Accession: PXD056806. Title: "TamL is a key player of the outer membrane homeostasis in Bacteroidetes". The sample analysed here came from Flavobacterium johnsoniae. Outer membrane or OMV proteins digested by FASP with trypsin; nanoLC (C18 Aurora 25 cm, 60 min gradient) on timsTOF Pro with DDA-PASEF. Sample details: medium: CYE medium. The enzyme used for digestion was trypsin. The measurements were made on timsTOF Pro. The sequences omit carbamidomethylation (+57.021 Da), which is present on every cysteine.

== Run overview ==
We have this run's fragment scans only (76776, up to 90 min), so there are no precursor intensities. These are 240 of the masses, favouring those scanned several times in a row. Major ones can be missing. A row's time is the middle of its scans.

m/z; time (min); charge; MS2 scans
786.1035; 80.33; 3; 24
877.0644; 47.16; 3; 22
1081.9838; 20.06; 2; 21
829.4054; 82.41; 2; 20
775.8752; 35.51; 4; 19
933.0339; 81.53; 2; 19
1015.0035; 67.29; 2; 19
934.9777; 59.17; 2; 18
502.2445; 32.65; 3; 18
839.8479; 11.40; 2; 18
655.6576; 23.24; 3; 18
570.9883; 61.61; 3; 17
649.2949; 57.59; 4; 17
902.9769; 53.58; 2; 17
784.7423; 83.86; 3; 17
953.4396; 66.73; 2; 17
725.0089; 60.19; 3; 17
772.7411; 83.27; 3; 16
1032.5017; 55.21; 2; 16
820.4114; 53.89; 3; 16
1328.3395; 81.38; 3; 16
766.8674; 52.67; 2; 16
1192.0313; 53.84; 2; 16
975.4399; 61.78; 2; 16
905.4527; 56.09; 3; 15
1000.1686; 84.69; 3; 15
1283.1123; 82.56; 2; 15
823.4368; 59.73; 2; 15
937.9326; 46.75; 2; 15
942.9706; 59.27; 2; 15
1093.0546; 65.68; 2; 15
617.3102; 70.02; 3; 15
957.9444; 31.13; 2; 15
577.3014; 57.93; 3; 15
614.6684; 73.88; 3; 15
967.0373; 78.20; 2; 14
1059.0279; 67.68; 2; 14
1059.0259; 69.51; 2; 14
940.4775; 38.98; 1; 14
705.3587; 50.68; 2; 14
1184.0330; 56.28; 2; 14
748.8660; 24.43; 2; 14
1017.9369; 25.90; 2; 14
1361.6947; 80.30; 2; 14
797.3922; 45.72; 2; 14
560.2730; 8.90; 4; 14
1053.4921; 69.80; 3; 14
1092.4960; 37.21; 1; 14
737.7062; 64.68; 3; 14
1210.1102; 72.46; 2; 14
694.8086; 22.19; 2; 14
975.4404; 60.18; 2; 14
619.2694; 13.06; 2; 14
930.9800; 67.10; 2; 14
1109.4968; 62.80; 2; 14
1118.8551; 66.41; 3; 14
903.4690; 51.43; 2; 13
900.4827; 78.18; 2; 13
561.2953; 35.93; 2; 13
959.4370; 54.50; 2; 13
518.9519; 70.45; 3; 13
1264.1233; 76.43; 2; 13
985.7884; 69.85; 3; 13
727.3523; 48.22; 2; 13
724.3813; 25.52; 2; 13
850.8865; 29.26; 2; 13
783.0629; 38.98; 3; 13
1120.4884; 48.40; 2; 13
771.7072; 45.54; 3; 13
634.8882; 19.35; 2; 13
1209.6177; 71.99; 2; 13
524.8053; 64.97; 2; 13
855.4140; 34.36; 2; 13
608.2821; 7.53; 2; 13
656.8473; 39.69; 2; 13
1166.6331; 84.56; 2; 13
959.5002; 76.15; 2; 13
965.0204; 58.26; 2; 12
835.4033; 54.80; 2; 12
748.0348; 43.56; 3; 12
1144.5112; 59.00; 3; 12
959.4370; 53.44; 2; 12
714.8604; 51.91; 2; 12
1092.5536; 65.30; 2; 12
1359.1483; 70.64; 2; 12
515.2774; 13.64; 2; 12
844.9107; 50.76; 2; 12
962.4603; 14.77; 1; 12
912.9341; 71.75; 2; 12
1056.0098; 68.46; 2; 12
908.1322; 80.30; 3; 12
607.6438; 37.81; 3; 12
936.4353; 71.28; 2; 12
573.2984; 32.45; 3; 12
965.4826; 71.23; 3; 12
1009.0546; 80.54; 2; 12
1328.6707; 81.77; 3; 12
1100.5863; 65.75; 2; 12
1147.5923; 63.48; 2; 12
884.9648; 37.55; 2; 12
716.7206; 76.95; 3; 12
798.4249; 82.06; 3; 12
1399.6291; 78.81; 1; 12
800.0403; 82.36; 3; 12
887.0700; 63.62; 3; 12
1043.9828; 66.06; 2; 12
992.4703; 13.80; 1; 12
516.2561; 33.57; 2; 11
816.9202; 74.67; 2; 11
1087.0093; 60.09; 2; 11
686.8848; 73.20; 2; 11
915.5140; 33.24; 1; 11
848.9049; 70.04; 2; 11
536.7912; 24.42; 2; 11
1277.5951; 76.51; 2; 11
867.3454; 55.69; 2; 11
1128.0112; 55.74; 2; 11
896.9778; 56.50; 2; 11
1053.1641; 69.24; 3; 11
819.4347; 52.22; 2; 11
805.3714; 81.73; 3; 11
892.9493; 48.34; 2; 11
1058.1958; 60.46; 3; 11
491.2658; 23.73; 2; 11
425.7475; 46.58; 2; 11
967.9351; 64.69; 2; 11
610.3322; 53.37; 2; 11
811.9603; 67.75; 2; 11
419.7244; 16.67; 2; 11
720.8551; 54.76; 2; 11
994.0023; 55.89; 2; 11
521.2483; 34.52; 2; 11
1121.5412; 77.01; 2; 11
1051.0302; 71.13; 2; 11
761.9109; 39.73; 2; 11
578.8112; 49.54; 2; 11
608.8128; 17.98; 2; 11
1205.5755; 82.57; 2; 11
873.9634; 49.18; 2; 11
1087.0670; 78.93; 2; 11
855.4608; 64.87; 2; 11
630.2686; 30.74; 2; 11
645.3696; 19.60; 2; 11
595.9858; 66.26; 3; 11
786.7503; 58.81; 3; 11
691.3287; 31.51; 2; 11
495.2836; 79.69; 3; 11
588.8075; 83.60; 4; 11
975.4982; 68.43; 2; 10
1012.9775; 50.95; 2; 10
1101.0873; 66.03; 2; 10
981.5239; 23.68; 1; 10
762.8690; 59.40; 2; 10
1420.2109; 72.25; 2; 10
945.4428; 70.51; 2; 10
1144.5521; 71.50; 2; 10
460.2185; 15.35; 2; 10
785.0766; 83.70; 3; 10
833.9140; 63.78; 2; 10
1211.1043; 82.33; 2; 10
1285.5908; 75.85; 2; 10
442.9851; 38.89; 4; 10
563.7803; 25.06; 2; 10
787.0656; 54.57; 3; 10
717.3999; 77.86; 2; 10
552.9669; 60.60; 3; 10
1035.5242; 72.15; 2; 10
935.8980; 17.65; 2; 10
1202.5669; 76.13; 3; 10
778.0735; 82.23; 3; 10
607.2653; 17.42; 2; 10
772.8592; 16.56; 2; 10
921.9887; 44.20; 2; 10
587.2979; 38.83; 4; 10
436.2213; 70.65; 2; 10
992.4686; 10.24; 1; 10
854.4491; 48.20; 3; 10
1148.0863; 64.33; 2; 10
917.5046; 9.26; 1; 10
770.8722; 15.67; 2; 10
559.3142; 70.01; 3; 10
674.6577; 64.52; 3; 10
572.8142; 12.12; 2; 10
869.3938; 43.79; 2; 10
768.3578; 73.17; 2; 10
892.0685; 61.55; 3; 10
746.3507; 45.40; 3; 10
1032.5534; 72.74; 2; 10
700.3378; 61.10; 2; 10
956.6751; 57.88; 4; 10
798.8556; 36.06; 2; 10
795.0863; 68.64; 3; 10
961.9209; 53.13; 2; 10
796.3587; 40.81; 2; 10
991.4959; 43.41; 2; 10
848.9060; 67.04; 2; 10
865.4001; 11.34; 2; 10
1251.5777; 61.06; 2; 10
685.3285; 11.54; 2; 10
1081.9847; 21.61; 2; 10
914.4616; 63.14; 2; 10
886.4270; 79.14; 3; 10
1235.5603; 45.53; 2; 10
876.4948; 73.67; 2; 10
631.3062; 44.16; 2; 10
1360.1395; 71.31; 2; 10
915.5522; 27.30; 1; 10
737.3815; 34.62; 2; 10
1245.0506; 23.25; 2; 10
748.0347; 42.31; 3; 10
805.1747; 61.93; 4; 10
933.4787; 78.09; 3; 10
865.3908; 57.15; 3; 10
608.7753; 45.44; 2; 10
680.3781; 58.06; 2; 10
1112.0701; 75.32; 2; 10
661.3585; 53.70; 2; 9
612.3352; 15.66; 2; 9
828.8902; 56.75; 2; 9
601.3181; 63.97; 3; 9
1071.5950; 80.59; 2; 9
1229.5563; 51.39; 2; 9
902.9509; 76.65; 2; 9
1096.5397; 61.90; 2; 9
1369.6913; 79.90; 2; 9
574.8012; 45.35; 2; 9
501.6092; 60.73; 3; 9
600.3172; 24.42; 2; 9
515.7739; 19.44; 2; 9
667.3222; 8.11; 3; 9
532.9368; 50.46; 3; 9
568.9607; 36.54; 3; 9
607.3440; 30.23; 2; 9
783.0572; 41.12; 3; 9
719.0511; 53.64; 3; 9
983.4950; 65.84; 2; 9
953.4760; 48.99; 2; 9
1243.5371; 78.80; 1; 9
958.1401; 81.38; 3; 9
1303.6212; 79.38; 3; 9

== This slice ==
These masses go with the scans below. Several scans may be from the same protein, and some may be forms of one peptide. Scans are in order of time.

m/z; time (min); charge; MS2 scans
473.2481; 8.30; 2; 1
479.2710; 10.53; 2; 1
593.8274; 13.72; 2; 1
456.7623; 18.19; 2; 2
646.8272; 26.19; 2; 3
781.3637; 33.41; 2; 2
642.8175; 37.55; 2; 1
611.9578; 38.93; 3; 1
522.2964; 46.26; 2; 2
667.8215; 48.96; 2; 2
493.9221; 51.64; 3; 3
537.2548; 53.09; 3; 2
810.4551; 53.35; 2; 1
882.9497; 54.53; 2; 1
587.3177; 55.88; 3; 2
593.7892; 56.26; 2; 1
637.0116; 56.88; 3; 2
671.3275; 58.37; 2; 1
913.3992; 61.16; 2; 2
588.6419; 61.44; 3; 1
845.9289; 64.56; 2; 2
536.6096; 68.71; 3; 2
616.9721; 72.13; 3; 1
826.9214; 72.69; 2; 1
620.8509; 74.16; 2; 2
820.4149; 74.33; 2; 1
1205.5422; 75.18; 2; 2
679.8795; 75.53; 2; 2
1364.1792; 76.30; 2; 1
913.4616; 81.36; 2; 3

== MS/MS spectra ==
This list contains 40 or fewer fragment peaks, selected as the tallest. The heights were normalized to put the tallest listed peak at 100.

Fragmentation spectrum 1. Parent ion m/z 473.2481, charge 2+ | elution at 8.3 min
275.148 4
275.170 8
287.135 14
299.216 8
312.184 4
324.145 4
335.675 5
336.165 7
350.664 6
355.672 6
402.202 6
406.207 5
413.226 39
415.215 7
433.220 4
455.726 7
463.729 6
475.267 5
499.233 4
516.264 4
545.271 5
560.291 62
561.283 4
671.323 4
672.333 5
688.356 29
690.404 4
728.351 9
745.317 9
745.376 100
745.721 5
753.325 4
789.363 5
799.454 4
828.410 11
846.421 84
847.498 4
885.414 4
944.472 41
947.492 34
Putative peptide: VTGQFTHR (99%)
From: Carboxypeptidase-like regulatory domain-containing protein (Fjoh_0129, A5FNP6)
Explained peaks:
275.148 4 ?
275.170 8 ?
287.135 14 int TGQ
299.216 8 ?
312.184 4 y2
324.145 4 ?
335.675 5 y5-H2O 2+
336.165 7 y5-NH3 2+
350.664 6 ?
355.672 6 ?
402.202 6 ?
406.207 5 ?
413.226 39 y3
415.215 7 ?
433.220 4 ?
455.726 7 ?
463.729 6 ?
475.267 5 ?
499.233 4 ?
516.264 4 ?
545.271 5 ?
560.291 62 y4
561.283 4 ?
671.323 4 y5-NH3
672.333 5 ?
688.356 29 y5
690.404 4 ?
728.351 9 y6-NH3
745.317 9 ?
745.376 100 y6
745.721 5 ?
753.325 4 ?
789.363 5 ?
799.454 4 ?
828.410 11 y7-H2O
846.421 84 y7
847.498 4 ?
885.414 4 ?
944.472 41 ?
947.492 34 ?

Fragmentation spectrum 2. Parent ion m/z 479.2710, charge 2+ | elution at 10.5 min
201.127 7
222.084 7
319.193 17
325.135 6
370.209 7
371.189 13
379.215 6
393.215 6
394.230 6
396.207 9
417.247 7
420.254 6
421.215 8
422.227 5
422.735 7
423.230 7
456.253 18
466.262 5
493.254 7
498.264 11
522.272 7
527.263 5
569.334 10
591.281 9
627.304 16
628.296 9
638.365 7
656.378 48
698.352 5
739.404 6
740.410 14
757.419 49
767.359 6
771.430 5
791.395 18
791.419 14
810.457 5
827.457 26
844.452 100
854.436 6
Putative peptide: ISTSIHTAK (99%)
From: ATP-binding protein (Fjoh_3012, A5FFI7)
Explained peaks:
201.127 7 b2
222.084 7 ?
319.193 17 y3
325.135 6 ?
370.209 7 y7-H2O 2+
371.189 13 b4-H2O
379.215 6 y7 2+
393.215 6 ?
394.230 6 ?
396.207 9 ?
417.247 7 ?
420.254 6 ?
421.215 8 ?
422.227 5 ?
422.735 7 y8 2+
423.230 7 ?
456.253 18 y4
466.262 5 ?
493.254 7 ?
498.264 11 ?
522.272 7 ?
527.263 5 ?
569.334 10 y5
591.281 9 ?
627.304 16 ?
628.296 9 ?
638.365 7 y6-H2O
656.378 48 y6
698.352 5 ?
739.404 6 y7-H2O
740.410 14 ?
757.419 49 y7
767.359 6 ?
771.430 5 ?
791.395 18 ?
791.419 14 ?
810.457 5 ?
827.457 26 ?
844.452 100 y8
854.436 6 ?

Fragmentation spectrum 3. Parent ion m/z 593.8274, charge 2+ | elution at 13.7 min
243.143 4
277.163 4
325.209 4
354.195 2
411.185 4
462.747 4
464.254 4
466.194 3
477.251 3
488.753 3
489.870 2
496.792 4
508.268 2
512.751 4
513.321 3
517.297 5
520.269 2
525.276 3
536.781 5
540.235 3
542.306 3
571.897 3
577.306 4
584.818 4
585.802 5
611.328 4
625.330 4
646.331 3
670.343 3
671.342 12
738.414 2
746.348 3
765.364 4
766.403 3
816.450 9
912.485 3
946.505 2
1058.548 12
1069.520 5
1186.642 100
Putative peptide: KNQGLEIQEK (99%)
From: Septal ring factor EnvC, activator of murein hydrolases AmiA and AmiB (SAMN05444388_101879, A0A1M5HIX9)
Explained peaks:
243.143 4 b2
277.163 4 ?
325.209 4 ?
354.195 2 ?
411.185 4 ?
462.747 4 ?
464.254 4 ?
466.194 3 ?
477.251 3 ?
488.753 3 ?
489.870 2 ?
496.792 4 ?
508.268 2 ?
512.751 4 ?
513.321 3 ?
517.297 5 y4
520.269 2 ?
525.276 3 ?
536.781 5 ?
540.235 3 ?
542.306 3 ?
571.897 3 ?
577.306 4 ?
584.818 4 parent-H2O 2+
585.802 5 ?
611.328 4 ?
625.330 4 ?
646.331 3 y5
670.343 3 b6
671.342 12 ?
738.414 2 ?
746.348 3 ?
765.364 4 ?
766.403 3 b7-NH3
816.450 9 y7
912.485 3 ?
946.505 2 ?
1058.548 12 y9
1069.520 5 ?
1186.642 100 parent

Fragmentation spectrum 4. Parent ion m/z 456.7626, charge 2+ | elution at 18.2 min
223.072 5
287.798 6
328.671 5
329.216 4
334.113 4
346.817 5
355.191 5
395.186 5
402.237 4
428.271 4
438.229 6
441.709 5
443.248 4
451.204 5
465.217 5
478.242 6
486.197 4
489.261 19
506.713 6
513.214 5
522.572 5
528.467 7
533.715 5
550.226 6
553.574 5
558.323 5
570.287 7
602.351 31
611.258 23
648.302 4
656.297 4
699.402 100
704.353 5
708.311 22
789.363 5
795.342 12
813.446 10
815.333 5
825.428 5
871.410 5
Putative peptide: VNPISGTPK (99%)
From: Basic amino acid/polyamine antiporter, APA family (SAMN05444388_11360, A0A1M5U9L9)
Explained peaks:
223.072 5 ?
287.798 6 ?
328.671 5 ?
329.216 4 ?
334.113 4 ?
346.817 5 ?
355.191 5 ?
395.186 5 ?
402.237 4 y4
428.271 4 ?
438.229 6 ?
441.709 5 ?
443.248 4 ?
451.204 5 ?
465.217 5 ?
478.242 6 ?
486.197 4 ?
489.261 19 y5
506.713 6 ?
513.214 5 ?
522.572 5 ?
528.467 7 ?
533.715 5 ?
550.226 6 ?
553.574 5 ?
558.323 5 ?
570.287 7 ?
602.351 31 y6
611.258 23 ?
648.302 4 ?
656.297 4 ?
699.402 100 y7
704.353 5 ?
708.311 22 ?
789.363 5 ?
795.342 12 ?
813.446 10 y8
815.333 5 ?
825.428 5 ?
871.410 5 ?

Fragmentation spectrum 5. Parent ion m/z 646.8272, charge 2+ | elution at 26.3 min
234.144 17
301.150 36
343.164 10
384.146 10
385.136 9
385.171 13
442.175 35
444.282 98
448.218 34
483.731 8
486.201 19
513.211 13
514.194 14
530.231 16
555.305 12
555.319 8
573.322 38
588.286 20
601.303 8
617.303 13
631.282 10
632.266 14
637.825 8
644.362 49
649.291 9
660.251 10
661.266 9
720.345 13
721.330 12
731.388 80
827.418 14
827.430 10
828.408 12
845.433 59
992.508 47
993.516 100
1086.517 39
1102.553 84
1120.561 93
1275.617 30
Putative peptide: TAQFNSAEPISK (99%)
From: Carboxypeptidase-like regulatory domain-containing protein (Fjoh_0129, A5FNP6)
Explained peaks:
234.144 17 y2
301.150 36 b3
343.164 10 ?
384.146 10 ?
385.136 9 ?
385.171 13 int SAEP
442.175 35 ?
444.282 98 y4
448.218 34 b4
483.731 8 ?
486.201 19 ?
513.211 13 ?
514.194 14 ?
530.231 16 ?
555.305 12 ?
555.319 8 ?
573.322 38 y5
588.286 20 ?
601.303 8 ?
617.303 13 ?
631.282 10 b6-H2O
632.266 14 b6-NH3
637.825 8 parent-H2O 2+
644.362 49 y6
649.291 9 b6
660.251 10 ?
661.266 9 ?
720.345 13 ?
721.330 12 ?
731.388 80 y7
827.418 14 ?
827.430 10 y8-H2O
828.408 12 y8-NH3
845.433 59 y8
992.508 47 y9
993.516 100 ?
1086.517 39 ?
1102.553 84 y10-H2O
1120.561 93 y10
1275.617 30 ?

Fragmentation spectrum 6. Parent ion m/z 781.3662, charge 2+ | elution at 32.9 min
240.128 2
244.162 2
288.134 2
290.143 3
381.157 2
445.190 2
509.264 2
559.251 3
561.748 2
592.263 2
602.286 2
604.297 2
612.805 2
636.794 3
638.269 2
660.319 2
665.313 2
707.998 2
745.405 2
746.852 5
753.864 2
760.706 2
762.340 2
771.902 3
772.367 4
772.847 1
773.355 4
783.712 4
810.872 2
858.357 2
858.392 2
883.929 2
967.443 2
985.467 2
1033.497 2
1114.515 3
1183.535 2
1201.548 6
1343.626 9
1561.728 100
Putative peptide: AFAASEKNYEFER (90%)
From: Carboxypeptidase-like regulatory domain-containing protein (Fjoh_0129, A5FNP6)
Explained peaks:
240.128 2 ?
244.162 2 ?
288.134 2 ?
290.143 3 ?
381.157 2 ?
445.190 2 ?
509.264 2 ?
559.251 3 b6-H2O
561.748 2 ?
592.263 2 y9-H2O 2+
602.286 2 ?
604.297 2 ?
612.805 2 ?
636.794 3 y10 2+
638.269 2 ?
660.319 2 ?
665.313 2 ?
707.998 2 ?
745.405 2 ?
746.852 5 ?
753.864 2 ?
760.706 2 ?
762.340 2 ?
771.902 3 ?
772.367 4 parent-H2O 2+
772.847 1 parent-NH3 2+
773.355 4 ?
783.712 4 ?
810.872 2 ?
858.357 2 ?
858.392 2 ?
883.929 2 ?
967.443 2 ?
985.467 2 y7
1033.497 2 ?
1114.515 3 y8
1183.535 2 y9-H2O
1201.548 6 y9
1343.626 9 y11
1561.728 100 parent

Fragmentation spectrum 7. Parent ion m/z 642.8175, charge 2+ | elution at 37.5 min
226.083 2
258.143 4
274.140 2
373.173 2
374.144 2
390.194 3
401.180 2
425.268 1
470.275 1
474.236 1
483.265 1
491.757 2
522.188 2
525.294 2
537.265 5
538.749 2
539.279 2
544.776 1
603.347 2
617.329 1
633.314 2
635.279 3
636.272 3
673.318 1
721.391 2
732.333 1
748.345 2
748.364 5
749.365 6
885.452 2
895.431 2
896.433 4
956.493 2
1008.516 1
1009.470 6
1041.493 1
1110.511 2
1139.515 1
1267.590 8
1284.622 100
Putative peptide: RDEYALFNEK (99%)
From: ATP-binding protein (Fjoh_3012, A5FFI7)
Explained peaks:
226.083 2 ?
258.143 4 y2-H2O
274.140 2 ?
373.173 2 y3-NH3
374.144 2 ?
390.194 3 y3
401.180 2 b3
425.268 1 ?
470.275 1 ?
474.236 1 ?
483.265 1 ?
491.757 2 ?
522.188 2 ?
525.294 2 ?
537.265 5 y4
538.749 2 ?
539.279 2 ?
544.776 1 ?
603.347 2 ?
617.329 1 ?
633.314 2 y5-NH3
635.279 3 b5
636.272 3 ?
673.318 1 ?
721.391 2 y6
732.333 1 ?
748.345 2 ?
748.364 5 b6
749.365 6 ?
885.452 2 ?
895.431 2 b7
896.433 4 ?
956.493 2 ?
1008.516 1 ?
1009.470 6 b8
1041.493 1 ?
1110.511 2 y9-H2O
1139.515 1 ?
1267.590 8 ?
1284.622 100 parent

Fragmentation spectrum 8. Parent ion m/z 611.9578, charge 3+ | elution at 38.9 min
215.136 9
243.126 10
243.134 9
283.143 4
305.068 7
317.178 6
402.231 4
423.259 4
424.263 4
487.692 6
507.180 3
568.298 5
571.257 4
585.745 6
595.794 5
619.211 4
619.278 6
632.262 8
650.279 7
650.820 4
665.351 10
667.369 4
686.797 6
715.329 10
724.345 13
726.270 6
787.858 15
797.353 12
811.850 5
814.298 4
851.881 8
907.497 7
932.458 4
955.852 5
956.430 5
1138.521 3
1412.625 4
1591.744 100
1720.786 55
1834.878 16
Putative peptide: LEGSFYDDNKNQIYK (99%)
From: Carboxypeptidase-like regulatory domain-containing protein (Fjoh_0129, A5FNP6)
Explained peaks:
215.136 9 a2
243.126 10 ?
243.134 9 b2
283.143 4 ?
305.068 7 ?
317.178 6 ?
402.231 4 ?
423.259 4 y3
424.263 4 ?
487.692 6 ?
507.180 3 ?
568.298 5 ?
571.257 4 ?
585.745 6 ?
595.794 5 ?
619.211 4 ?
619.278 6 ?
632.262 8 ?
650.279 7 ?
650.820 4 y10 2+
665.351 10 y5
667.369 4 ?
686.797 6 ?
715.329 10 y11-H2O 2+
724.345 13 y11 2+
726.270 6 ?
787.858 15 y13-NH3 2+
797.353 12 ?
811.850 5 ?
814.298 4 ?
851.881 8 y14-H2O 2+
907.497 7 y7
932.458 4 ?
955.852 5 ?
956.430 5 ?
1138.521 3 ?
1412.625 4 ?
1591.744 100 y13
1720.786 55 y14
1834.878 16 ?

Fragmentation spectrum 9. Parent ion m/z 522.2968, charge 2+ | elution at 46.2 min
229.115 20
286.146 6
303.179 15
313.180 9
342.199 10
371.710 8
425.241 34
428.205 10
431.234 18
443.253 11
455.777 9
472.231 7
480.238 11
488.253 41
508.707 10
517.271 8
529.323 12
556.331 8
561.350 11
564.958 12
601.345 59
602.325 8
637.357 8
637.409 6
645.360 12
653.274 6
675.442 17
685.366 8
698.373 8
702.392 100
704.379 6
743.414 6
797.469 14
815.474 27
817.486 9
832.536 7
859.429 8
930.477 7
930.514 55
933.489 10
Putative peptide: IDLTLGQQR (99%)
From: ABC transporter related (Fjoh_2622, A5FGL8)
Explained peaks:
229.115 20 b2
286.146 6 y2-NH3
303.179 15 y2
313.180 9 ?
342.199 10 b3
371.710 8 ?
425.241 34 b4-H2O
428.205 10 ?
431.234 18 y3
443.253 11 b4
455.777 9 ?
472.231 7 ?
480.238 11 ?
488.253 41 y4
508.707 10 ?
517.271 8 ?
529.323 12 ?
556.331 8 b5
561.350 11 ?
564.958 12 ?
601.345 59 y5
602.325 8 ?
637.357 8 ?
637.409 6 ?
645.360 12 ?
653.274 6 ?
675.442 17 ?
685.366 8 y6-NH3
698.373 8 ?
702.392 100 y6
704.379 6 ?
743.414 6 ?
797.469 14 y7-H2O
815.474 27 y7
817.486 9 ?
832.536 7 ?
859.429 8 ?
930.477 7 ?
930.514 55 y8
933.489 10 ?

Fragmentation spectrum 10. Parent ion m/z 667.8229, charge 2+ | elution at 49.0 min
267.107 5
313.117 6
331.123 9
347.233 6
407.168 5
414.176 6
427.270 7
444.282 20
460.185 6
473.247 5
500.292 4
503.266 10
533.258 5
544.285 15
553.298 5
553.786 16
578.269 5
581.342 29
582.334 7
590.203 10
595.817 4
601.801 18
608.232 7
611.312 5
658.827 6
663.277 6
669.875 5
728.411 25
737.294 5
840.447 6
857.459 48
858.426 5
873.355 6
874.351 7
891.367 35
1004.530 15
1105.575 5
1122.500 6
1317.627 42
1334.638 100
Putative peptide: DNTFEFHPISK (99%)
From: ABC transporter related (Fjoh_2622, A5FGL8)
Explained peaks:
267.107 5 ?
313.117 6 b3-H2O
331.123 9 b3
347.233 6 y3
407.168 5 ?
414.176 6 int EFH
427.270 7 ?
444.282 20 y4
460.185 6 b4-H2O
473.247 5 ?
500.292 4 ?
503.266 10 ?
533.258 5 ?
544.285 15 y9-H2O 2+
553.298 5 y9 2+
553.786 16 ?
578.269 5 ?
581.342 29 y5
582.334 7 ?
590.203 10 b5-NH3
595.817 4 ?
601.801 18 y10-NH3 2+
608.232 7 ?
611.312 5 ?
658.827 6 parent-H2O 2+
663.277 6 ?
669.875 5 ?
728.411 25 y6
737.294 5 b6-NH3
840.447 6 ?
857.459 48 y7
858.426 5 ?
873.355 6 b7-H2O
874.351 7 b7-NH3
891.367 35 b7
1004.530 15 y8
1105.575 5 y9
1122.500 6 ?
1317.627 42 ?
1334.638 100 parent

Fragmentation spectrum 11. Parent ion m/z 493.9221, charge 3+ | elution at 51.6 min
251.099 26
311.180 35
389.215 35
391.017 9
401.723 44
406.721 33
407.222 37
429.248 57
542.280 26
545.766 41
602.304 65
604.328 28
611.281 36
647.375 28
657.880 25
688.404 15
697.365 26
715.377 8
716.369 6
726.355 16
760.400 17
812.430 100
Putative peptide: YLIYDPYKNYK (90%)
From: Putative MetA-pathway of phenol degradation (SAMN05444388_105168, A0A1M5NYD2)
Explained peaks:
251.099 26 ?
311.180 35 ?
389.215 35 int PYK
391.017 9 ?
401.723 44 ?
406.721 33 y6 2+
407.222 37 ?
429.248 57 ?
542.280 26 ?
545.766 41 y8 2+
602.304 65 y9 2+
604.328 28 ?
611.281 36 ?
647.375 28 ?
657.880 25 ?
688.404 15 ?
697.365 26 ?
715.377 8 y5
716.369 6 ?
726.355 16 ?
760.400 17 ?
812.430 100 y6

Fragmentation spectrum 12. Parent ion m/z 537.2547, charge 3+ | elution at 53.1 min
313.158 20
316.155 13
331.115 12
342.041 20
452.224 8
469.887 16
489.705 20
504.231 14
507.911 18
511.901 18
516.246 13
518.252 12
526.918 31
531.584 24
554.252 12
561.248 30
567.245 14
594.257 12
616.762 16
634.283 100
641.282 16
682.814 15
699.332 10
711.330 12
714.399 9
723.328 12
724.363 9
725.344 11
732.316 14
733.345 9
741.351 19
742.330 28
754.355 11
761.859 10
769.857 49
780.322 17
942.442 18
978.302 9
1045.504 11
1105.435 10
Putative peptide: AGTLFDHNLSDYEK (99%)
From: ATP-binding protein (Fjoh_3012, A5FFI7)
Explained peaks:
313.158 20 ?
316.155 13 ?
331.115 12 ?
342.041 20 ?
452.224 8 int HNLS
469.887 16 ?
489.705 20 ?
504.231 14 ?
507.911 18 ?
511.901 18 ?
516.246 13 ?
518.252 12 ?
526.918 31 ?
531.584 24 parent-NH3 3+
554.252 12 y4
561.248 30 ?
567.245 14 ?
594.257 12 ?
616.762 16 ?
634.283 100 y10 2+
641.282 16 y5
682.814 15 ?
699.332 10 ?
711.330 12 ?
714.399 9 ?
723.328 12 b13-H2O 2+
724.363 9 ?
725.344 11 ?
732.316 14 b13 2+
733.345 9 ?
741.351 19 y12 2+
742.330 28 ?
754.355 11 y6
761.859 10 ?
769.857 49 y13 2+
780.322 17 ?
942.442 18 ?
978.302 9 ?
1045.504 11 ?
1105.435 10 ?

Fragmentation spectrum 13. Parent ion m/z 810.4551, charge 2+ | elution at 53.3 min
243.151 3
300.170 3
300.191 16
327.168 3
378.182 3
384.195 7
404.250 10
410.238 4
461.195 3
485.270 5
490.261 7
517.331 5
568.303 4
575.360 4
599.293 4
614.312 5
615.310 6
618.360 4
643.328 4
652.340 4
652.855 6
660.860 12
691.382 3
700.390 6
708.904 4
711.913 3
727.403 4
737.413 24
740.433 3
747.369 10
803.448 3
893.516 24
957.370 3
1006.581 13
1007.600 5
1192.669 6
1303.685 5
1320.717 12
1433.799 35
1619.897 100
Putative peptide: SVIQGEIGVYGIKEK (99%)
From: Putative MetA-pathway of phenol degradation (SAMN05444388_105168, A0A1M5NYD2)
Explained peaks:
243.151 3 ?
300.170 3 ?
300.191 16 b3
327.168 3 ?
378.182 3 ?
384.195 7 ?
404.250 10 y3
410.238 4 b4-H2O
461.195 3 ?
485.270 5 b5
490.261 7 ?
517.331 5 y4
568.303 4 ?
575.360 4 ?
599.293 4 ?
614.312 5 b6
615.310 6 ?
618.360 4 ?
643.328 4 ?
652.340 4 y12-NH3 2+
652.855 6 ?
660.860 12 y12 2+
691.382 3 ?
700.390 6 ?
708.904 4 ?
711.913 3 ?
727.403 4 b7
737.413 24 y6
740.433 3 ?
747.369 10 ?
803.448 3 ?
893.516 24 y8
957.370 3 ?
1006.581 13 y9
1007.600 5 ?
1192.669 6 y11
1303.685 5 y12-NH3
1320.717 12 y12
1433.799 35 y13
1619.897 100 parent

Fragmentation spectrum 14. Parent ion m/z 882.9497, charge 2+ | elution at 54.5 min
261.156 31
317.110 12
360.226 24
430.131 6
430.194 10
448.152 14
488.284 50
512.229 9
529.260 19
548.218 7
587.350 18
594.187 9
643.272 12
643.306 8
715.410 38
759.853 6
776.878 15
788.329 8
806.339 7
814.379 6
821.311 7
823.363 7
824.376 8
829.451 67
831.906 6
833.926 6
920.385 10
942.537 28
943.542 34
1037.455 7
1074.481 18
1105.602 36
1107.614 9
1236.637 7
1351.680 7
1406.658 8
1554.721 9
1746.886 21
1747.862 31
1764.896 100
Putative peptide: VLSNDMYINQVQVNK (99%)
From: Septal ring factor EnvC, activator of murein hydrolases AmiA and AmiB (SAMN05444388_101879, A0A1M5HIX9)
Explained peaks:
261.156 31 y2
317.110 12 int SND
360.226 24 y3
430.131 6 ?
430.194 10 int LSND
448.152 14 int SNDM
488.284 50 y4
512.229 9 b5-NH3
529.260 19 b5
548.218 7 ?
587.350 18 y5
594.187 9 ?
643.272 12 b6-NH3
643.306 8 ?
715.410 38 y6
759.853 6 ?
776.878 15 y13 2+
788.329 8 ?
806.339 7 b7-NH3
814.379 6 ?
821.311 7 ?
823.363 7 b7
824.376 8 ?
829.451 67 y7
831.906 6 ?
833.926 6 ?
920.385 10 ?
942.537 28 y8
943.542 34 ?
1037.455 7 ?
1074.481 18 ?
1105.602 36 y9
1107.614 9 ?
1236.637 7 y10
1351.680 7 y11
1406.658 8 ?
1554.721 9 ?
1746.886 21 ?
1747.862 31 ?
1764.896 100 parent

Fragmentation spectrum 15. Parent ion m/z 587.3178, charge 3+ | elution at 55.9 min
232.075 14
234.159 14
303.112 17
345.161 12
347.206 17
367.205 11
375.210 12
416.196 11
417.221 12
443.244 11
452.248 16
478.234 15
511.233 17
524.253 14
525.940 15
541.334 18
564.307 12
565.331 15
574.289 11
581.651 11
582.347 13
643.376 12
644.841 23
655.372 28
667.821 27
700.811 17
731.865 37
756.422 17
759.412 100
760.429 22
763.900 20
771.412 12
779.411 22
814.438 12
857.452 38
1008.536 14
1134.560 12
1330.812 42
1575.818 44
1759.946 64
Putative peptide: ALIKDNTFEFHPISK (99%)
From: ABC transporter related (Fjoh_2622, A5FGL8)
Explained peaks:
232.075 14 ?
234.159 14 ?
303.112 17 ?
345.161 12 ?
347.206 17 ?
367.205 11 ?
375.210 12 ?
416.196 11 ?
417.221 12 ?
443.244 11 b8-H2O 2+
452.248 16 b8 2+
478.234 15 ?
511.233 17 ?
524.253 14 ?
525.940 15 y13 3+
541.334 18 b5
564.307 12 y5-NH3
565.331 15 ?
574.289 11 ?
581.651 11 ?
582.347 13 ?
643.376 12 ?
644.841 23 ?
655.372 28 b6
667.821 27 y11 2+
700.811 17 ?
731.865 37 y12 2+
756.422 17 b7
759.412 100 ?
760.429 22 ?
763.900 20 b13 2+
771.412 12 ?
779.411 22 y13-H2O 2+
814.438 12 ?
857.452 38 y7
1008.536 14 ?
1134.560 12 ?
1330.812 42 ?
1575.818 44 y13
1759.946 64 ?

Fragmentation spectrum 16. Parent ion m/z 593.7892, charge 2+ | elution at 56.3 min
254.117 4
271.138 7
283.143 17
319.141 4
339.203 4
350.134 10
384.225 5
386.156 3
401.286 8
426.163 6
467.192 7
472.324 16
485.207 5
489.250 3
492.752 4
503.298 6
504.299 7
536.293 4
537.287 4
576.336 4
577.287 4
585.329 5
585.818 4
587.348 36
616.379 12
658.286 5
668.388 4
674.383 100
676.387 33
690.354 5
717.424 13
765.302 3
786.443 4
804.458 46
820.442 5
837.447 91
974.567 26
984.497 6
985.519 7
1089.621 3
Putative peptide: SDFYSDAIIR (99%)
From: Putative MetA-pathway of phenol degradation (SAMN05444388_105168, A0A1M5NYD2)
Explained peaks:
254.117 4 ?
271.138 7 ?
283.143 17 ?
319.141 4 ?
339.203 4 ?
350.134 10 b3
384.225 5 ?
386.156 3 ?
401.286 8 y3
426.163 6 int DFY
467.192 7 ?
472.324 16 y4
485.207 5 ?
489.250 3 ?
492.752 4 y8 2+
503.298 6 ?
504.299 7 ?
536.293 4 ?
537.287 4 ?
576.336 4 ?
577.287 4 ?
585.329 5 ?
585.818 4 ?
587.348 36 y5
616.379 12 ?
658.286 5 ?
668.388 4 ?
674.383 100 y6
676.387 33 ?
690.354 5 ?
717.424 13 ?
765.302 3 ?
786.443 4 ?
804.458 46 ?
820.442 5 ?
837.447 91 y7
974.567 26 ?
984.497 6 y8
985.519 7 ?
1089.621 3 ?
Likely interfering peptide: VNGISTILQSR, 2+, precursor 594.34. Ions: b3 271.138, b4 384.225, y5 616.379, y6 717.424, y7 804.458, y9 974.567

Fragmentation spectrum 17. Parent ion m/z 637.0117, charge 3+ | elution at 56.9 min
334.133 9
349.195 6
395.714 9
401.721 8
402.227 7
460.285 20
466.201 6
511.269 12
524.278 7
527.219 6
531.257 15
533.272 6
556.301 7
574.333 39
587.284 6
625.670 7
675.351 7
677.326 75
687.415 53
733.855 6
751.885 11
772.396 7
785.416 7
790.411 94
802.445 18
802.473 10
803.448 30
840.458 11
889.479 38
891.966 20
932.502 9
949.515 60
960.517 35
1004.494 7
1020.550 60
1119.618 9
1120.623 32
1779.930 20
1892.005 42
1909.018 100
Putative peptide: KTFGNEIVAFDLNANKK (99%)
From: Carboxypeptidase-like regulatory domain-containing protein (Fjoh_0129, A5FNP6)
Explained peaks:
334.133 9 ?
349.195 6 ?
395.714 9 b7 2+
401.721 8 y7 2+
402.227 7 ?
460.285 20 y4
466.201 6 ?
511.269 12 ?
524.278 7 ?
527.219 6 ?
531.257 15 b5-NH3
533.272 6 ?
556.301 7 ?
574.333 39 y5
587.284 6 ?
625.670 7 ?
675.351 7 ?
677.326 75 b6
687.415 53 y6
733.855 6 ?
751.885 11 b14-H2O 2+
772.396 7 b7-H2O
785.416 7 y7-NH3
790.411 94 b7
802.445 18 y7
802.473 10 ?
803.448 30 ?
840.458 11 ?
889.479 38 b8
891.966 20 ?
932.502 9 ?
949.515 60 y8
960.517 35 b9
1004.494 7 ?
1020.550 60 y9
1119.618 9 y10
1120.623 32 ?
1779.930 20 ?
1892.005 42 ?
1909.018 100 parent

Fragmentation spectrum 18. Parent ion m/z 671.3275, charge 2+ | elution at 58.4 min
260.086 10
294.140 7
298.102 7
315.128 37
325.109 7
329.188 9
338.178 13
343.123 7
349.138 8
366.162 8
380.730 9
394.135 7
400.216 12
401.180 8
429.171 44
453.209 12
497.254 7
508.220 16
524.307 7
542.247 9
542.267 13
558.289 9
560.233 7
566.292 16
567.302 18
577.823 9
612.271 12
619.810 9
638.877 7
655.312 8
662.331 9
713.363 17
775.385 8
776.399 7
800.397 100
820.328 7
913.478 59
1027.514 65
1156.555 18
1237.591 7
Putative peptide: NAENISFIDYR (99%)
From: Carboxypeptidase-like regulatory domain-containing protein (Fjoh_0129, A5FNP6)
Explained peaks:
260.086 10 ?
294.140 7 ?
298.102 7 b3-NH3
315.128 37 b3
325.109 7 ?
329.188 9 ?
338.178 13 y2
343.123 7 ?
349.138 8 ?
366.162 8 ?
380.730 9 ?
394.135 7 ?
400.216 12 ?
401.180 8 a4
429.171 44 b4
453.209 12 y3
497.254 7 ?
508.220 16 ?
524.307 7 ?
542.247 9 ?
542.267 13 b5
558.289 9 ?
560.233 7 ?
566.292 16 y4
567.302 18 ?
577.823 9 ?
612.271 12 b6-NH3
619.810 9 ?
638.877 7 ?
655.312 8 ?
662.331 9 parent-H2O 2+
713.363 17 y5
775.385 8 ?
776.399 7 ?
800.397 100 y6
820.328 7 ?
913.478 59 y7
1027.514 65 y8
1156.555 18 y9
1237.591 7 ?

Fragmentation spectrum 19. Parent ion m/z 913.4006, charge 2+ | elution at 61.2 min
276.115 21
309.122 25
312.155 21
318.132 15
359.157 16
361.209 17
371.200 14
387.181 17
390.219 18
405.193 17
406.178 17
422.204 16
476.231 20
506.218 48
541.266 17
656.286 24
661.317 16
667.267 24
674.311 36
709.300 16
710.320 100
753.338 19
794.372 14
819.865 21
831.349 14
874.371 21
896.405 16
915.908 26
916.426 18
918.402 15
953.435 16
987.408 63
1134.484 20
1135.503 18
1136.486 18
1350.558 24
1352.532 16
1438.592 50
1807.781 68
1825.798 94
Putative peptide: STSISTDFNYGFSDER (90%)
From: Carboxypeptidase-like regulatory domain-containing protein (Fjoh_0129, A5FNP6)
Explained peaks:
276.115 21 b3
309.122 25 ?
312.155 21 ?
318.132 15 ?
359.157 16 ?
361.209 17 ?
371.200 14 b4-H2O
387.181 17 ?
390.219 18 ?
405.193 17 ?
406.178 17 ?
422.204 16 ?
476.231 20 b5
506.218 48 y4
541.266 17 ?
656.286 24 ?
661.317 16 ?
667.267 24 y11-NH3 2+
674.311 36 b7-H2O
709.300 16 ?
710.320 100 y6
753.338 19 ?
794.372 14 ?
819.865 21 ?
831.349 14 ?
874.371 21 ?
896.405 16 ?
915.908 26 ?
916.426 18 ?
918.402 15 ?
953.435 16 b9
987.408 63 y8
1134.484 20 y9
1135.503 18 ?
1136.486 18 ?
1350.558 24 y11
1352.532 16 ?
1438.592 50 ?
1807.781 68 ?
1825.798 94 ?

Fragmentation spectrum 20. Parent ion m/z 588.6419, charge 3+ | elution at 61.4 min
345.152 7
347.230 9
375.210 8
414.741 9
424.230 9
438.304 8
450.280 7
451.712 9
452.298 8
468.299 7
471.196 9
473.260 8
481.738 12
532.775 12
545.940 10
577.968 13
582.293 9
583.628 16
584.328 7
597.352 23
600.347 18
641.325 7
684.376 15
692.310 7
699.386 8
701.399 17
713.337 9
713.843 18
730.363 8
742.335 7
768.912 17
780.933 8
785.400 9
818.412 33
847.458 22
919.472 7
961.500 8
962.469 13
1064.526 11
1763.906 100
Putative peptide: KPLFNTTDYSFFKR (99%)
From: Carboxypeptidase-like regulatory domain-containing protein (Fjoh_0129, A5FNP6)
Explained peaks:
345.152 7 ?
347.230 9 ?
375.210 8 ?
414.741 9 ?
424.230 9 y6 2+
438.304 8 ?
450.280 7 y3
451.712 9 ?
452.298 8 ?
468.299 7 b4-H2O
471.196 9 ?
473.260 8 ?
481.738 12 y7 2+
532.775 12 ?
545.940 10 y13 3+
577.968 13 ?
582.293 9 ?
583.628 16 ?
584.328 7 ?
597.352 23 y4
600.347 18 b5
641.325 7 ?
684.376 15 y5
692.310 7 ?
699.386 8 ?
701.399 17 b6
713.337 9 y11 2+
713.843 18 ?
730.363 8 ?
742.335 7 ?
768.912 17 ?
780.933 8 ?
785.400 9 ?
818.412 33 y13 2+
847.458 22 y6
919.472 7 ?
961.500 8 ?
962.469 13 y7
1064.526 11 ?
1763.906 100 parent

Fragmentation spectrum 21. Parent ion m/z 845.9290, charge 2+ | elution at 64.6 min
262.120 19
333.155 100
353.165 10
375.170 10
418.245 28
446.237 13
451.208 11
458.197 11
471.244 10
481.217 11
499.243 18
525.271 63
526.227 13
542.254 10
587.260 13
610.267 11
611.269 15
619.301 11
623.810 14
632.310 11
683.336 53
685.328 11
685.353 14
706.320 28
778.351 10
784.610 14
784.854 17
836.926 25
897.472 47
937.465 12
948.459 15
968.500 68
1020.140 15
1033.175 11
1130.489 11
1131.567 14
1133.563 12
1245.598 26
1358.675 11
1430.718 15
Putative peptide: FNAINYATISAYGGTK (99%)
From: Carboxypeptidase-like regulatory domain-containing protein (Fjoh_0129, A5FNP6)
Explained peaks:
262.120 19 b2
333.155 100 b3
353.165 10 ?
375.170 10 ?
418.245 28 a4
446.237 13 b4
451.208 11 ?
458.197 11 ?
471.244 10 ?
481.217 11 ?
499.243 18 ?
525.271 63 y5
526.227 13 ?
542.254 10 ?
587.260 13 ?
610.267 11 ?
611.269 15 ?
619.301 11 ?
623.810 14 ?
632.310 11 ?
683.336 53 y7
685.328 11 ?
685.353 14 ?
706.320 28 b6-NH3
778.351 10 ?
784.610 14 ?
784.854 17 ?
836.926 25 parent-H2O 2+
897.472 47 y9
937.465 12 ?
948.459 15 ?
968.500 68 y10
1020.140 15 ?
1033.175 11 ?
1130.489 11 ?
1131.567 14 y11
1133.563 12 ?
1245.598 26 y12
1358.675 11 y13
1430.718 15 ?

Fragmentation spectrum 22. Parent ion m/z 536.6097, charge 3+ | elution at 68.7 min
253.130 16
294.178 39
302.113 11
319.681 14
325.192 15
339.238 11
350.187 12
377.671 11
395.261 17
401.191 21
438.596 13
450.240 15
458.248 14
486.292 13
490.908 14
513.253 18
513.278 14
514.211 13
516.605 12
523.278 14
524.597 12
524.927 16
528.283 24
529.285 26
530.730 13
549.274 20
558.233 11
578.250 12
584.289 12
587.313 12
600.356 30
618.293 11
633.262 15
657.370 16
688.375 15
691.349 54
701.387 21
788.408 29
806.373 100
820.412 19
Compared with scan 20, the neutral mass is about 156.10 Da lighter. The peaks in common include that scan's b5 and b6. Moved by the same mass: that scan's y3 to 294.178 (y2 here), y5 to 528.283 (y4 here), y6 to 691.349 (y5 here), y7 to 806.373 (y6 here).
Putative peptide: KPLFNTTDYSFFK (99%)
From: Carboxypeptidase-like regulatory domain-containing protein (Fjoh_0129, A5FNP6)
Explained peaks:
253.130 16 ?
294.178 39 y2
302.113 11 ?
319.681 14 ?
325.192 15 ?
339.238 11 b3
350.187 12 ?
377.671 11 ?
395.261 17 ?
401.191 21 ?
438.596 13 ?
450.240 15 b8-H2O 2+
458.248 14 ?
486.292 13 ?
490.908 14 ?
513.253 18 ?
513.278 14 ?
514.211 13 ?
516.605 12 ?
523.278 14 ?
524.597 12 ?
524.927 16 ?
528.283 24 y4
529.285 26 ?
530.730 13 ?
549.274 20 ?
558.233 11 ?
578.250 12 ?
584.289 12 b10 2+
587.313 12 ?
600.356 30 b5
618.293 11 ?
633.262 15 ?
657.370 16 ?
688.375 15 ?
691.349 54 y5
701.387 21 b6
788.408 29 ?
806.373 100 y6
820.412 19 ?

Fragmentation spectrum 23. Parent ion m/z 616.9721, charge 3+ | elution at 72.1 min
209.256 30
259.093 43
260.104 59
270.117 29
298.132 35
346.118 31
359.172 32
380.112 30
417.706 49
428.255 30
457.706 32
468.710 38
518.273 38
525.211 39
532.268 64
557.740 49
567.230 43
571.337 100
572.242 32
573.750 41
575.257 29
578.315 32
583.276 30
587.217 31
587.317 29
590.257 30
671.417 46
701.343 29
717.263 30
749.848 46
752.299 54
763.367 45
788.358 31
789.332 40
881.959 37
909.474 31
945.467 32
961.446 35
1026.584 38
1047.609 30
Putative peptide: MQEESFALNEVVIDPK (90%)
From: Carboxypeptidase-like regulatory domain-containing protein (Fjoh_0129, A5FNP6)
Explained peaks:
209.256 30 ?
259.093 43 ?
260.104 59 b2
270.117 29 ?
298.132 35 ?
346.118 31 ?
359.172 32 ?
380.112 30 ?
417.706 49 ?
428.255 30 ?
457.706 32 ?
468.710 38 ?
518.273 38 ?
525.211 39 ?
532.268 64 ?
557.740 49 ?
567.230 43 ?
571.337 100 y5
572.242 32 ?
573.750 41 ?
575.257 29 ?
578.315 32 ?
583.276 30 ?
587.217 31 b5-H2O
587.317 29 ?
590.257 30 ?
671.417 46 ?
701.343 29 ?
717.263 30 ?
749.848 46 ?
752.299 54 b6
763.367 45 ?
788.358 31 ?
789.332 40 ?
881.959 37 ?
909.474 31 ?
945.467 32 ?
961.446 35 ?
1026.584 38 y9
1047.609 30 ?

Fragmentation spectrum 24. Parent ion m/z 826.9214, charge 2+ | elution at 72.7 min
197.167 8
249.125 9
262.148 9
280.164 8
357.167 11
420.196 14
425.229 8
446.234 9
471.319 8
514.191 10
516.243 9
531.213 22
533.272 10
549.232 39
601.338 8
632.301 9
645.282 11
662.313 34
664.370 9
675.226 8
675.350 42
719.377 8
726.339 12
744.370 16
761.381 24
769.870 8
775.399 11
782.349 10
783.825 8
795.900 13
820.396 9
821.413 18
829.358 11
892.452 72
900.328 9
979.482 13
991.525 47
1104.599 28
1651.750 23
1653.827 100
Putative peptide: TFGNEIVAFDLNANK (99%)
From: Carboxypeptidase-like regulatory domain-containing protein (Fjoh_0129, A5FNP6)
Explained peaks:
197.167 8 ?
249.125 9 b2
262.148 9 ?
280.164 8 ?
357.167 11 ?
420.196 14 b4
425.229 8 ?
446.234 9 y4
471.319 8 ?
514.191 10 ?
516.243 9 ?
531.213 22 b5-H2O
533.272 10 ?
549.232 39 b5
601.338 8 ?
632.301 9 ?
645.282 11 b6-NH3
662.313 34 b6
664.370 9 ?
675.226 8 ?
675.350 42 ?
719.377 8 ?
726.339 12 ?
744.370 16 ?
761.381 24 b7
769.870 8 ?
775.399 11 ?
782.349 10 ?
783.825 8 ?
795.900 13 ?
820.396 9 ?
821.413 18 y7
829.358 11 ?
892.452 72 y8
900.328 9 ?
979.482 13 b9
991.525 47 y9
1104.599 28 y10
1651.750 23 ?
1653.827 100 ?

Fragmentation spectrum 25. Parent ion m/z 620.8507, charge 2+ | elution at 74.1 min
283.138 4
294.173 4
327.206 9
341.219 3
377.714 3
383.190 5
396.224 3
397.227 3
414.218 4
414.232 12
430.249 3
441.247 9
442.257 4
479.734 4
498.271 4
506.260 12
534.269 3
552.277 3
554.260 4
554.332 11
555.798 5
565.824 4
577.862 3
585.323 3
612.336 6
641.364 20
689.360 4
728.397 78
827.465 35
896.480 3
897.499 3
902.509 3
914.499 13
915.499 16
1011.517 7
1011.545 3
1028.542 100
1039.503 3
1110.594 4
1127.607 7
Putative peptide: LVNSVSSLFFK (99%)
From: Carboxypeptidase-like regulatory domain-containing protein (Fjoh_0129, A5FNP6)
Explained peaks:
283.138 4 ?
294.173 4 ?
327.206 9 b3
341.219 3 ?
377.714 3 ?
383.190 5 ?
396.224 3 b4-H2O
397.227 3 ?
414.218 4 ?
414.232 12 b4
430.249 3 ?
441.247 9 y3
442.257 4 ?
479.734 4 ?
498.271 4 ?
506.260 12 y9-NH3 2+
534.269 3 ?
552.277 3 ?
554.260 4 ?
554.332 11 y4
555.798 5 y10-NH3 2+
565.824 4 ?
577.862 3 ?
585.323 3 ?
612.336 6 parent-NH3 2+
641.364 20 y5
689.360 4 ?
728.397 78 y6
827.465 35 y7
896.480 3 y8-H2O
897.499 3 ?
902.509 3 ?
914.499 13 y8
915.499 16 ?
1011.517 7 y9-NH3
1011.545 3 ?
1028.542 100 y9
1039.503 3 ?
1110.594 4 y10-NH3
1127.607 7 y10

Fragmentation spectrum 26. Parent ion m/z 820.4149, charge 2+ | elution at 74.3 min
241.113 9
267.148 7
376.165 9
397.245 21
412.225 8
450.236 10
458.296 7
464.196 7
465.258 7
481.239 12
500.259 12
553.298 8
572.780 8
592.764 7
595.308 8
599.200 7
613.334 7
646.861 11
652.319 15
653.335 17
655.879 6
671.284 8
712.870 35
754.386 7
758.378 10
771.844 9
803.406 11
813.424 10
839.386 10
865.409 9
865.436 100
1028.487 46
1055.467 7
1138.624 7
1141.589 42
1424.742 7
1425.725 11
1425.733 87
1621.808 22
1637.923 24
Putative peptide: NTPSVLYGGVGFSWR (90%)
From: Putative MetA-pathway of phenol degradation (SAMN05444388_105168, A0A1M5NYD2)
Explained peaks:
241.113 9 ?
267.148 7 ?
376.165 9 ?
397.245 21 int PSVL
412.225 8 ?
450.236 10 ?
458.296 7 ?
464.196 7 ?
465.258 7 ?
481.239 12 b5-H2O
500.259 12 ?
553.298 8 ?
572.780 8 ?
592.764 7 ?
595.308 8 y4
599.200 7 ?
613.334 7 ?
646.861 11 ?
652.319 15 y5
653.335 17 ?
655.879 6 ?
671.284 8 ?
712.870 35 y13 2+
754.386 7 y14-H2O 2+
758.378 10 b7-NH3
771.844 9 ?
803.406 11 ?
813.424 10 ?
839.386 10 ?
865.409 9 ?
865.436 100 y8
1028.487 46 y9
1055.467 7 ?
1138.624 7 ?
1141.589 42 y10
1424.742 7 y13
1425.725 11 ?
1425.733 87 ?
1621.808 22 ?
1637.923 24 ?

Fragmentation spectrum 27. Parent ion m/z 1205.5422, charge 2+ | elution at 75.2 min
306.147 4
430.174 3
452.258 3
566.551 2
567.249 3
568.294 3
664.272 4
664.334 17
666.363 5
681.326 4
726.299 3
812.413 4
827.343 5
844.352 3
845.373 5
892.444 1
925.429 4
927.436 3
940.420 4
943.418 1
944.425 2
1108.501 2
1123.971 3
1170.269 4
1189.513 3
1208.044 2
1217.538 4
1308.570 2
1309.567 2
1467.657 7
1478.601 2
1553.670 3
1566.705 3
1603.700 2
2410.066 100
Putative peptide: FSGQFNYVYSNYEFPDSFAK (90%)
From: Carboxypeptidase-like regulatory domain-containing protein (Fjoh_0129, A5FNP6)
Explained peaks:
306.147 4 ?
430.174 3 ?
452.258 3 y4
566.551 2 ?
567.249 3 b5
568.294 3 ?
664.272 4 b6-NH3
664.334 17 y6
666.363 5 ?
681.326 4 ?
726.299 3 ?
812.413 4 ?
827.343 5 b7-NH3
844.352 3 b7
845.373 5 ?
892.444 1 ?
925.429 4 b8-H2O
927.436 3 ?
940.420 4 y8
943.418 1 b8
944.425 2 ?
1108.501 2 ?
1123.971 3 ?
1170.269 4 ?
1189.513 3 ?
1208.044 2 ?
1217.538 4 y10
1308.570 2 ?
1309.567 2 ?
1467.657 7 y12
1478.601 2 ?
1553.670 3 ?
1566.705 3 y13
1603.700 2 ?
2410.066 100 parent

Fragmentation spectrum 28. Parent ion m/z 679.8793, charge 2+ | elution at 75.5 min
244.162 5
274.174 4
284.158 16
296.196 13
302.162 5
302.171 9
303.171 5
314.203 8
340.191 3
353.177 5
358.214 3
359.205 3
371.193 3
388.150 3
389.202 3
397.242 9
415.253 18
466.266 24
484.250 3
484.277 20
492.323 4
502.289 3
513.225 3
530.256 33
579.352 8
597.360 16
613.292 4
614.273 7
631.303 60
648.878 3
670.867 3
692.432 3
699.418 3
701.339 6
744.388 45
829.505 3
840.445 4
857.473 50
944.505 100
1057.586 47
Putative peptide: STILSLITGDNPK (99%)
From: ABC transporter related (Fjoh_2622, A5FGL8)
Explained peaks:
244.162 5 y2
274.174 4 a3
284.158 16 b3-H2O
296.196 13 ?
302.162 5 ?
302.171 9 b3
303.171 5 ?
314.203 8 ?
340.191 3 ?
353.177 5 ?
358.214 3 ?
359.205 3 ?
371.193 3 ?
388.150 3 ?
389.202 3 ?
397.242 9 b4-H2O
415.253 18 b4
466.266 24 ?
484.250 3 ?
484.277 20 b5-H2O
492.323 4 ?
502.289 3 b5
513.225 3 y5-NH3
530.256 33 y5
579.352 8 ?
597.360 16 b6-H2O
613.292 4 y6-H2O
614.273 7 y6-NH3
631.303 60 y6
648.878 3 ?
670.867 3 parent-H2O 2+
692.432 3 ?
699.418 3 ?
701.339 6 ?
744.388 45 y7
829.505 3 b8
840.445 4 y8-NH3
857.473 50 y8
944.505 100 y9
1057.586 47 y10

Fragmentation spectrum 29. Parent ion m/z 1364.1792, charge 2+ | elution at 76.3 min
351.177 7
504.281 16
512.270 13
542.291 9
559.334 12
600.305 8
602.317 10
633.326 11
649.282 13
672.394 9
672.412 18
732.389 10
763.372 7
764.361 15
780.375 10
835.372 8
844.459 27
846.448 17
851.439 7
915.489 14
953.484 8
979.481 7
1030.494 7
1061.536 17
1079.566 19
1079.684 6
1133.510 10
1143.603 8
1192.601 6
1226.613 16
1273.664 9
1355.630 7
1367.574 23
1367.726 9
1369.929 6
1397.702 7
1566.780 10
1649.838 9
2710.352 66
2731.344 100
Putative peptide: LYNLEFAQVNYTQDIAN[+0.9840]GINLNAK (75%); or something unlisted (25%)
From: Carboxypeptidase-like regulatory domain-containing protein (Fjoh_0129, A5FNP6), if the peptide is right
Explained peaks:
351.177 7 ?
504.281 16 b4
512.270 13 ?
542.291 9 y5-NH3
559.334 12 ?
600.305 8 ?
602.317 10 ?
633.326 11 b5
649.282 13 ?
672.394 9 ?
672.412 18 y6
732.389 10 ?
763.372 7 b6-NH3
764.361 15 ?
780.375 10 ?
835.372 8 ?
844.459 27 y8
846.448 17 ?
851.439 7 b7
915.489 14 y9
953.484 8 ?
979.481 7 b8
1030.494 7 ?
1061.536 17 b9-NH3
1079.566 19 ?
1079.684 6 ?
1133.510 10 ?
1143.603 8 y11
1192.601 6 b10
1226.613 16 ?
1273.664 9 ?
1355.630 7 ?
1367.574 23 ?
1367.726 9 ?
1369.929 6 ?
1397.702 7 ?
1566.780 10 b13-H2O
1649.838 9 y15
2710.352 66 ?
2731.344 100 ?

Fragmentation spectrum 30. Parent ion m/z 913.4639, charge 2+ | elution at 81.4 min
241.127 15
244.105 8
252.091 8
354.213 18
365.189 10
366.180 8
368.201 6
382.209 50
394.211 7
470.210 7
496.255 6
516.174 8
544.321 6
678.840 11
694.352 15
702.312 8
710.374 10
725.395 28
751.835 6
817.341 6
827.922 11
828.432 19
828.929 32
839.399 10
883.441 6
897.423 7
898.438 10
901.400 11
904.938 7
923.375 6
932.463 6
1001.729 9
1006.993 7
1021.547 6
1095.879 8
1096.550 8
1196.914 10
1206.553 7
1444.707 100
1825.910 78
Putative peptide: GNPLPFVSIFEEGTYR (90%)
From: Carboxypeptidase-like regulatory domain-containing protein (Fjoh_0129, A5FNP6)
Explained peaks:
241.127 15 a3
244.105 8 ?
252.091 8 ?
354.213 18 a4
365.189 10 ?
366.180 8 ?
368.201 6 ?
382.209 50 b4
394.211 7 ?
470.210 7 ?
496.255 6 y4
516.174 8 ?
544.321 6 ?
678.840 11 ?
694.352 15 ?
702.312 8 ?
710.374 10 ?
725.395 28 b7
751.835 6 ?
817.341 6 ?
827.922 11 y14 2+
828.432 19 ?
828.929 32 ?
839.399 10 ?
883.441 6 ?
897.423 7 ?
898.438 10 ?
901.400 11 y7
904.938 7 parent-NH3 2+
923.375 6 ?
932.463 6 ?
1001.729 9 ?
1006.993 7 ?
1021.547 6 ?
1095.879 8 ?
1096.550 8 ?
1196.914 10 ?
1206.553 7 ?
1444.707 100 y12
1825.910 78 parent

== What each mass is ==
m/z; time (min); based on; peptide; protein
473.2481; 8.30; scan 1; VTGQFTHR; Carboxypeptidase-like regulatory domain-containing protein (A5FNP6)
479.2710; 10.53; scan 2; ISTSIHTAK; ATP-binding protein (A5FFI7)
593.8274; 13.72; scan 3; KNQGLEIQEK; Septal ring factor EnvC, activator of murein hydrolases AmiA and AmiB (A0A1M5HIX9)
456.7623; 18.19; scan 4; VNPISGTPK; Basic amino acid/polyamine antiporter, APA family (A0A1M5U9L9)
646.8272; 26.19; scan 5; TAQFNSAEPISK; Carboxypeptidase-like regulatory domain-containing protein (A5FNP6)
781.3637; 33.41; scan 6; AFAASEKNYEFER; Carboxypeptidase-like regulatory domain-containing protein (A5FNP6)
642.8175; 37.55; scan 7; RDEYALFNEK; ATP-binding protein (A5FFI7)
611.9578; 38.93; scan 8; LEGSFYDDNKNQIYK; Carboxypeptidase-like regulatory domain-containing protein (A5FNP6)
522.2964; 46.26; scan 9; IDLTLGQQR; ABC transporter related (A5FGL8)
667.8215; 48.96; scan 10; DNTFEFHPISK; ABC transporter related (A5FGL8)
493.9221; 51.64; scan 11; YLIYDPYKNYK; Putative MetA-pathway of phenol degradation (A0A1M5NYD2)
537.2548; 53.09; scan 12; AGTLFDHNLSDYEK; ATP-binding protein (A5FFI7)
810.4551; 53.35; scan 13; SVIQGEIGVYGIKEK; Putative MetA-pathway of phenol degradation (A0A1M5NYD2)
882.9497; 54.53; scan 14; VLSNDMYINQVQVNK; Septal ring factor EnvC, activator of murein hydrolases AmiA and AmiB (A0A1M5HIX9)
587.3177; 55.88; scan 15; ALIKDNTFEFHPISK; ABC transporter related (A5FGL8)
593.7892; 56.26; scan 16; SDFYSDAIIR; Putative MetA-pathway of phenol degradation (A0A1M5NYD2)
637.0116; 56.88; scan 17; KTFGNEIVAFDLNANKK; Carboxypeptidase-like regulatory domain-containing protein (A5FNP6)
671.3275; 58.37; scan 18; NAENISFIDYR; Carboxypeptidase-like regulatory domain-containing protein (A5FNP6)
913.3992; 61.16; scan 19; STSISTDFNYGFSDER; Carboxypeptidase-like regulatory domain-containing protein (A5FNP6)
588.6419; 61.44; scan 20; KPLFNTTDYSFFKR; Carboxypeptidase-like regulatory domain-containing protein (A5FNP6)
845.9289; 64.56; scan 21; FNAINYATISAYGGTK; Carboxypeptidase-like regulatory domain-containing protein (A5FNP6)
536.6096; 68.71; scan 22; KPLFNTTDYSFFK; Carboxypeptidase-like regulatory domain-containing protein (A5FNP6)
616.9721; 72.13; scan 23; MQEESFALNEVVIDPK; Carboxypeptidase-like regulatory domain-containing protein (A5FNP6)
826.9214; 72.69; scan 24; TFGNEIVAFDLNANK; Carboxypeptidase-like regulatory domain-containing protein (A5FNP6)
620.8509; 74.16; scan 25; LVNSVSSLFFK; Carboxypeptidase-like regulatory domain-containing protein (A5FNP6)
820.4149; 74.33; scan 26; NTPSVLYGGVGFSWR; Putative MetA-pathway of phenol degradation (A0A1M5NYD2)
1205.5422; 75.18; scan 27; FSGQFNYVYSNYEFPDSFAK; Carboxypeptidase-like regulatory domain-containing protein (A5FNP6)
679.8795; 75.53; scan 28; STILSLITGDNPK; ABC transporter related (A5FGL8)
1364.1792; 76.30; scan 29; LYNLEFAQVNYTQDIAN[+0.9840]GINLNAK (uncertain); Carboxypeptidase-like regulatory domain-containing protein (A5FNP6), if the peptide is right
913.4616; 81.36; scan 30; GNPLPFVSIFEEGTYR; Carboxypeptidase-like regulatory domain-containing protein (A5FNP6)

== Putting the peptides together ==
- Scans 1, 5, 6, 8, 17, 18, 19, 20, 21, 22, 23, 24, 25, 27 and 30: 15 peptides of Carboxypeptidase-like regulatory domain-containing protein (Fjoh_0129, A5FNP6). These scans cover residues 29-44, 93-108, 247-261, 340-376, 480-495, 498-544, 580-593, 658-670 and 698-708 of its 829 residues. Scan 29 may belong here too.
- Scans 2, 7 and 12: 3 peptides of ATP-binding protein (Fjoh_3012, A5FFI7). These scans cover residues 351-364, 631-639 and 749-758 of its 1071 residues.
- Scans 3 and 14: 2 peptides of Septal ring factor EnvC, activator of murein hydrolases AmiA and AmiB (SAMN05444388_101879, A0A1M5HIX9). These scans cover residues 82-96 and 152-161 of its 417 residues.
- Scans 9, 10, 15 and 28: 4 peptides of ABC transporter related (Fjoh_2622, A5FGL8). These scans cover residues 141-155, 222-234 and 321-329 of its 413 residues.
- Scans 11, 13, 16 and 26: 4 peptides of Putative MetA-pathway of phenol degradation (SAMN05444388_105168, A0A1M5NYD2). These scans cover residues 55-69, 129-139, 245-254 and 277-291 of its 333 residues.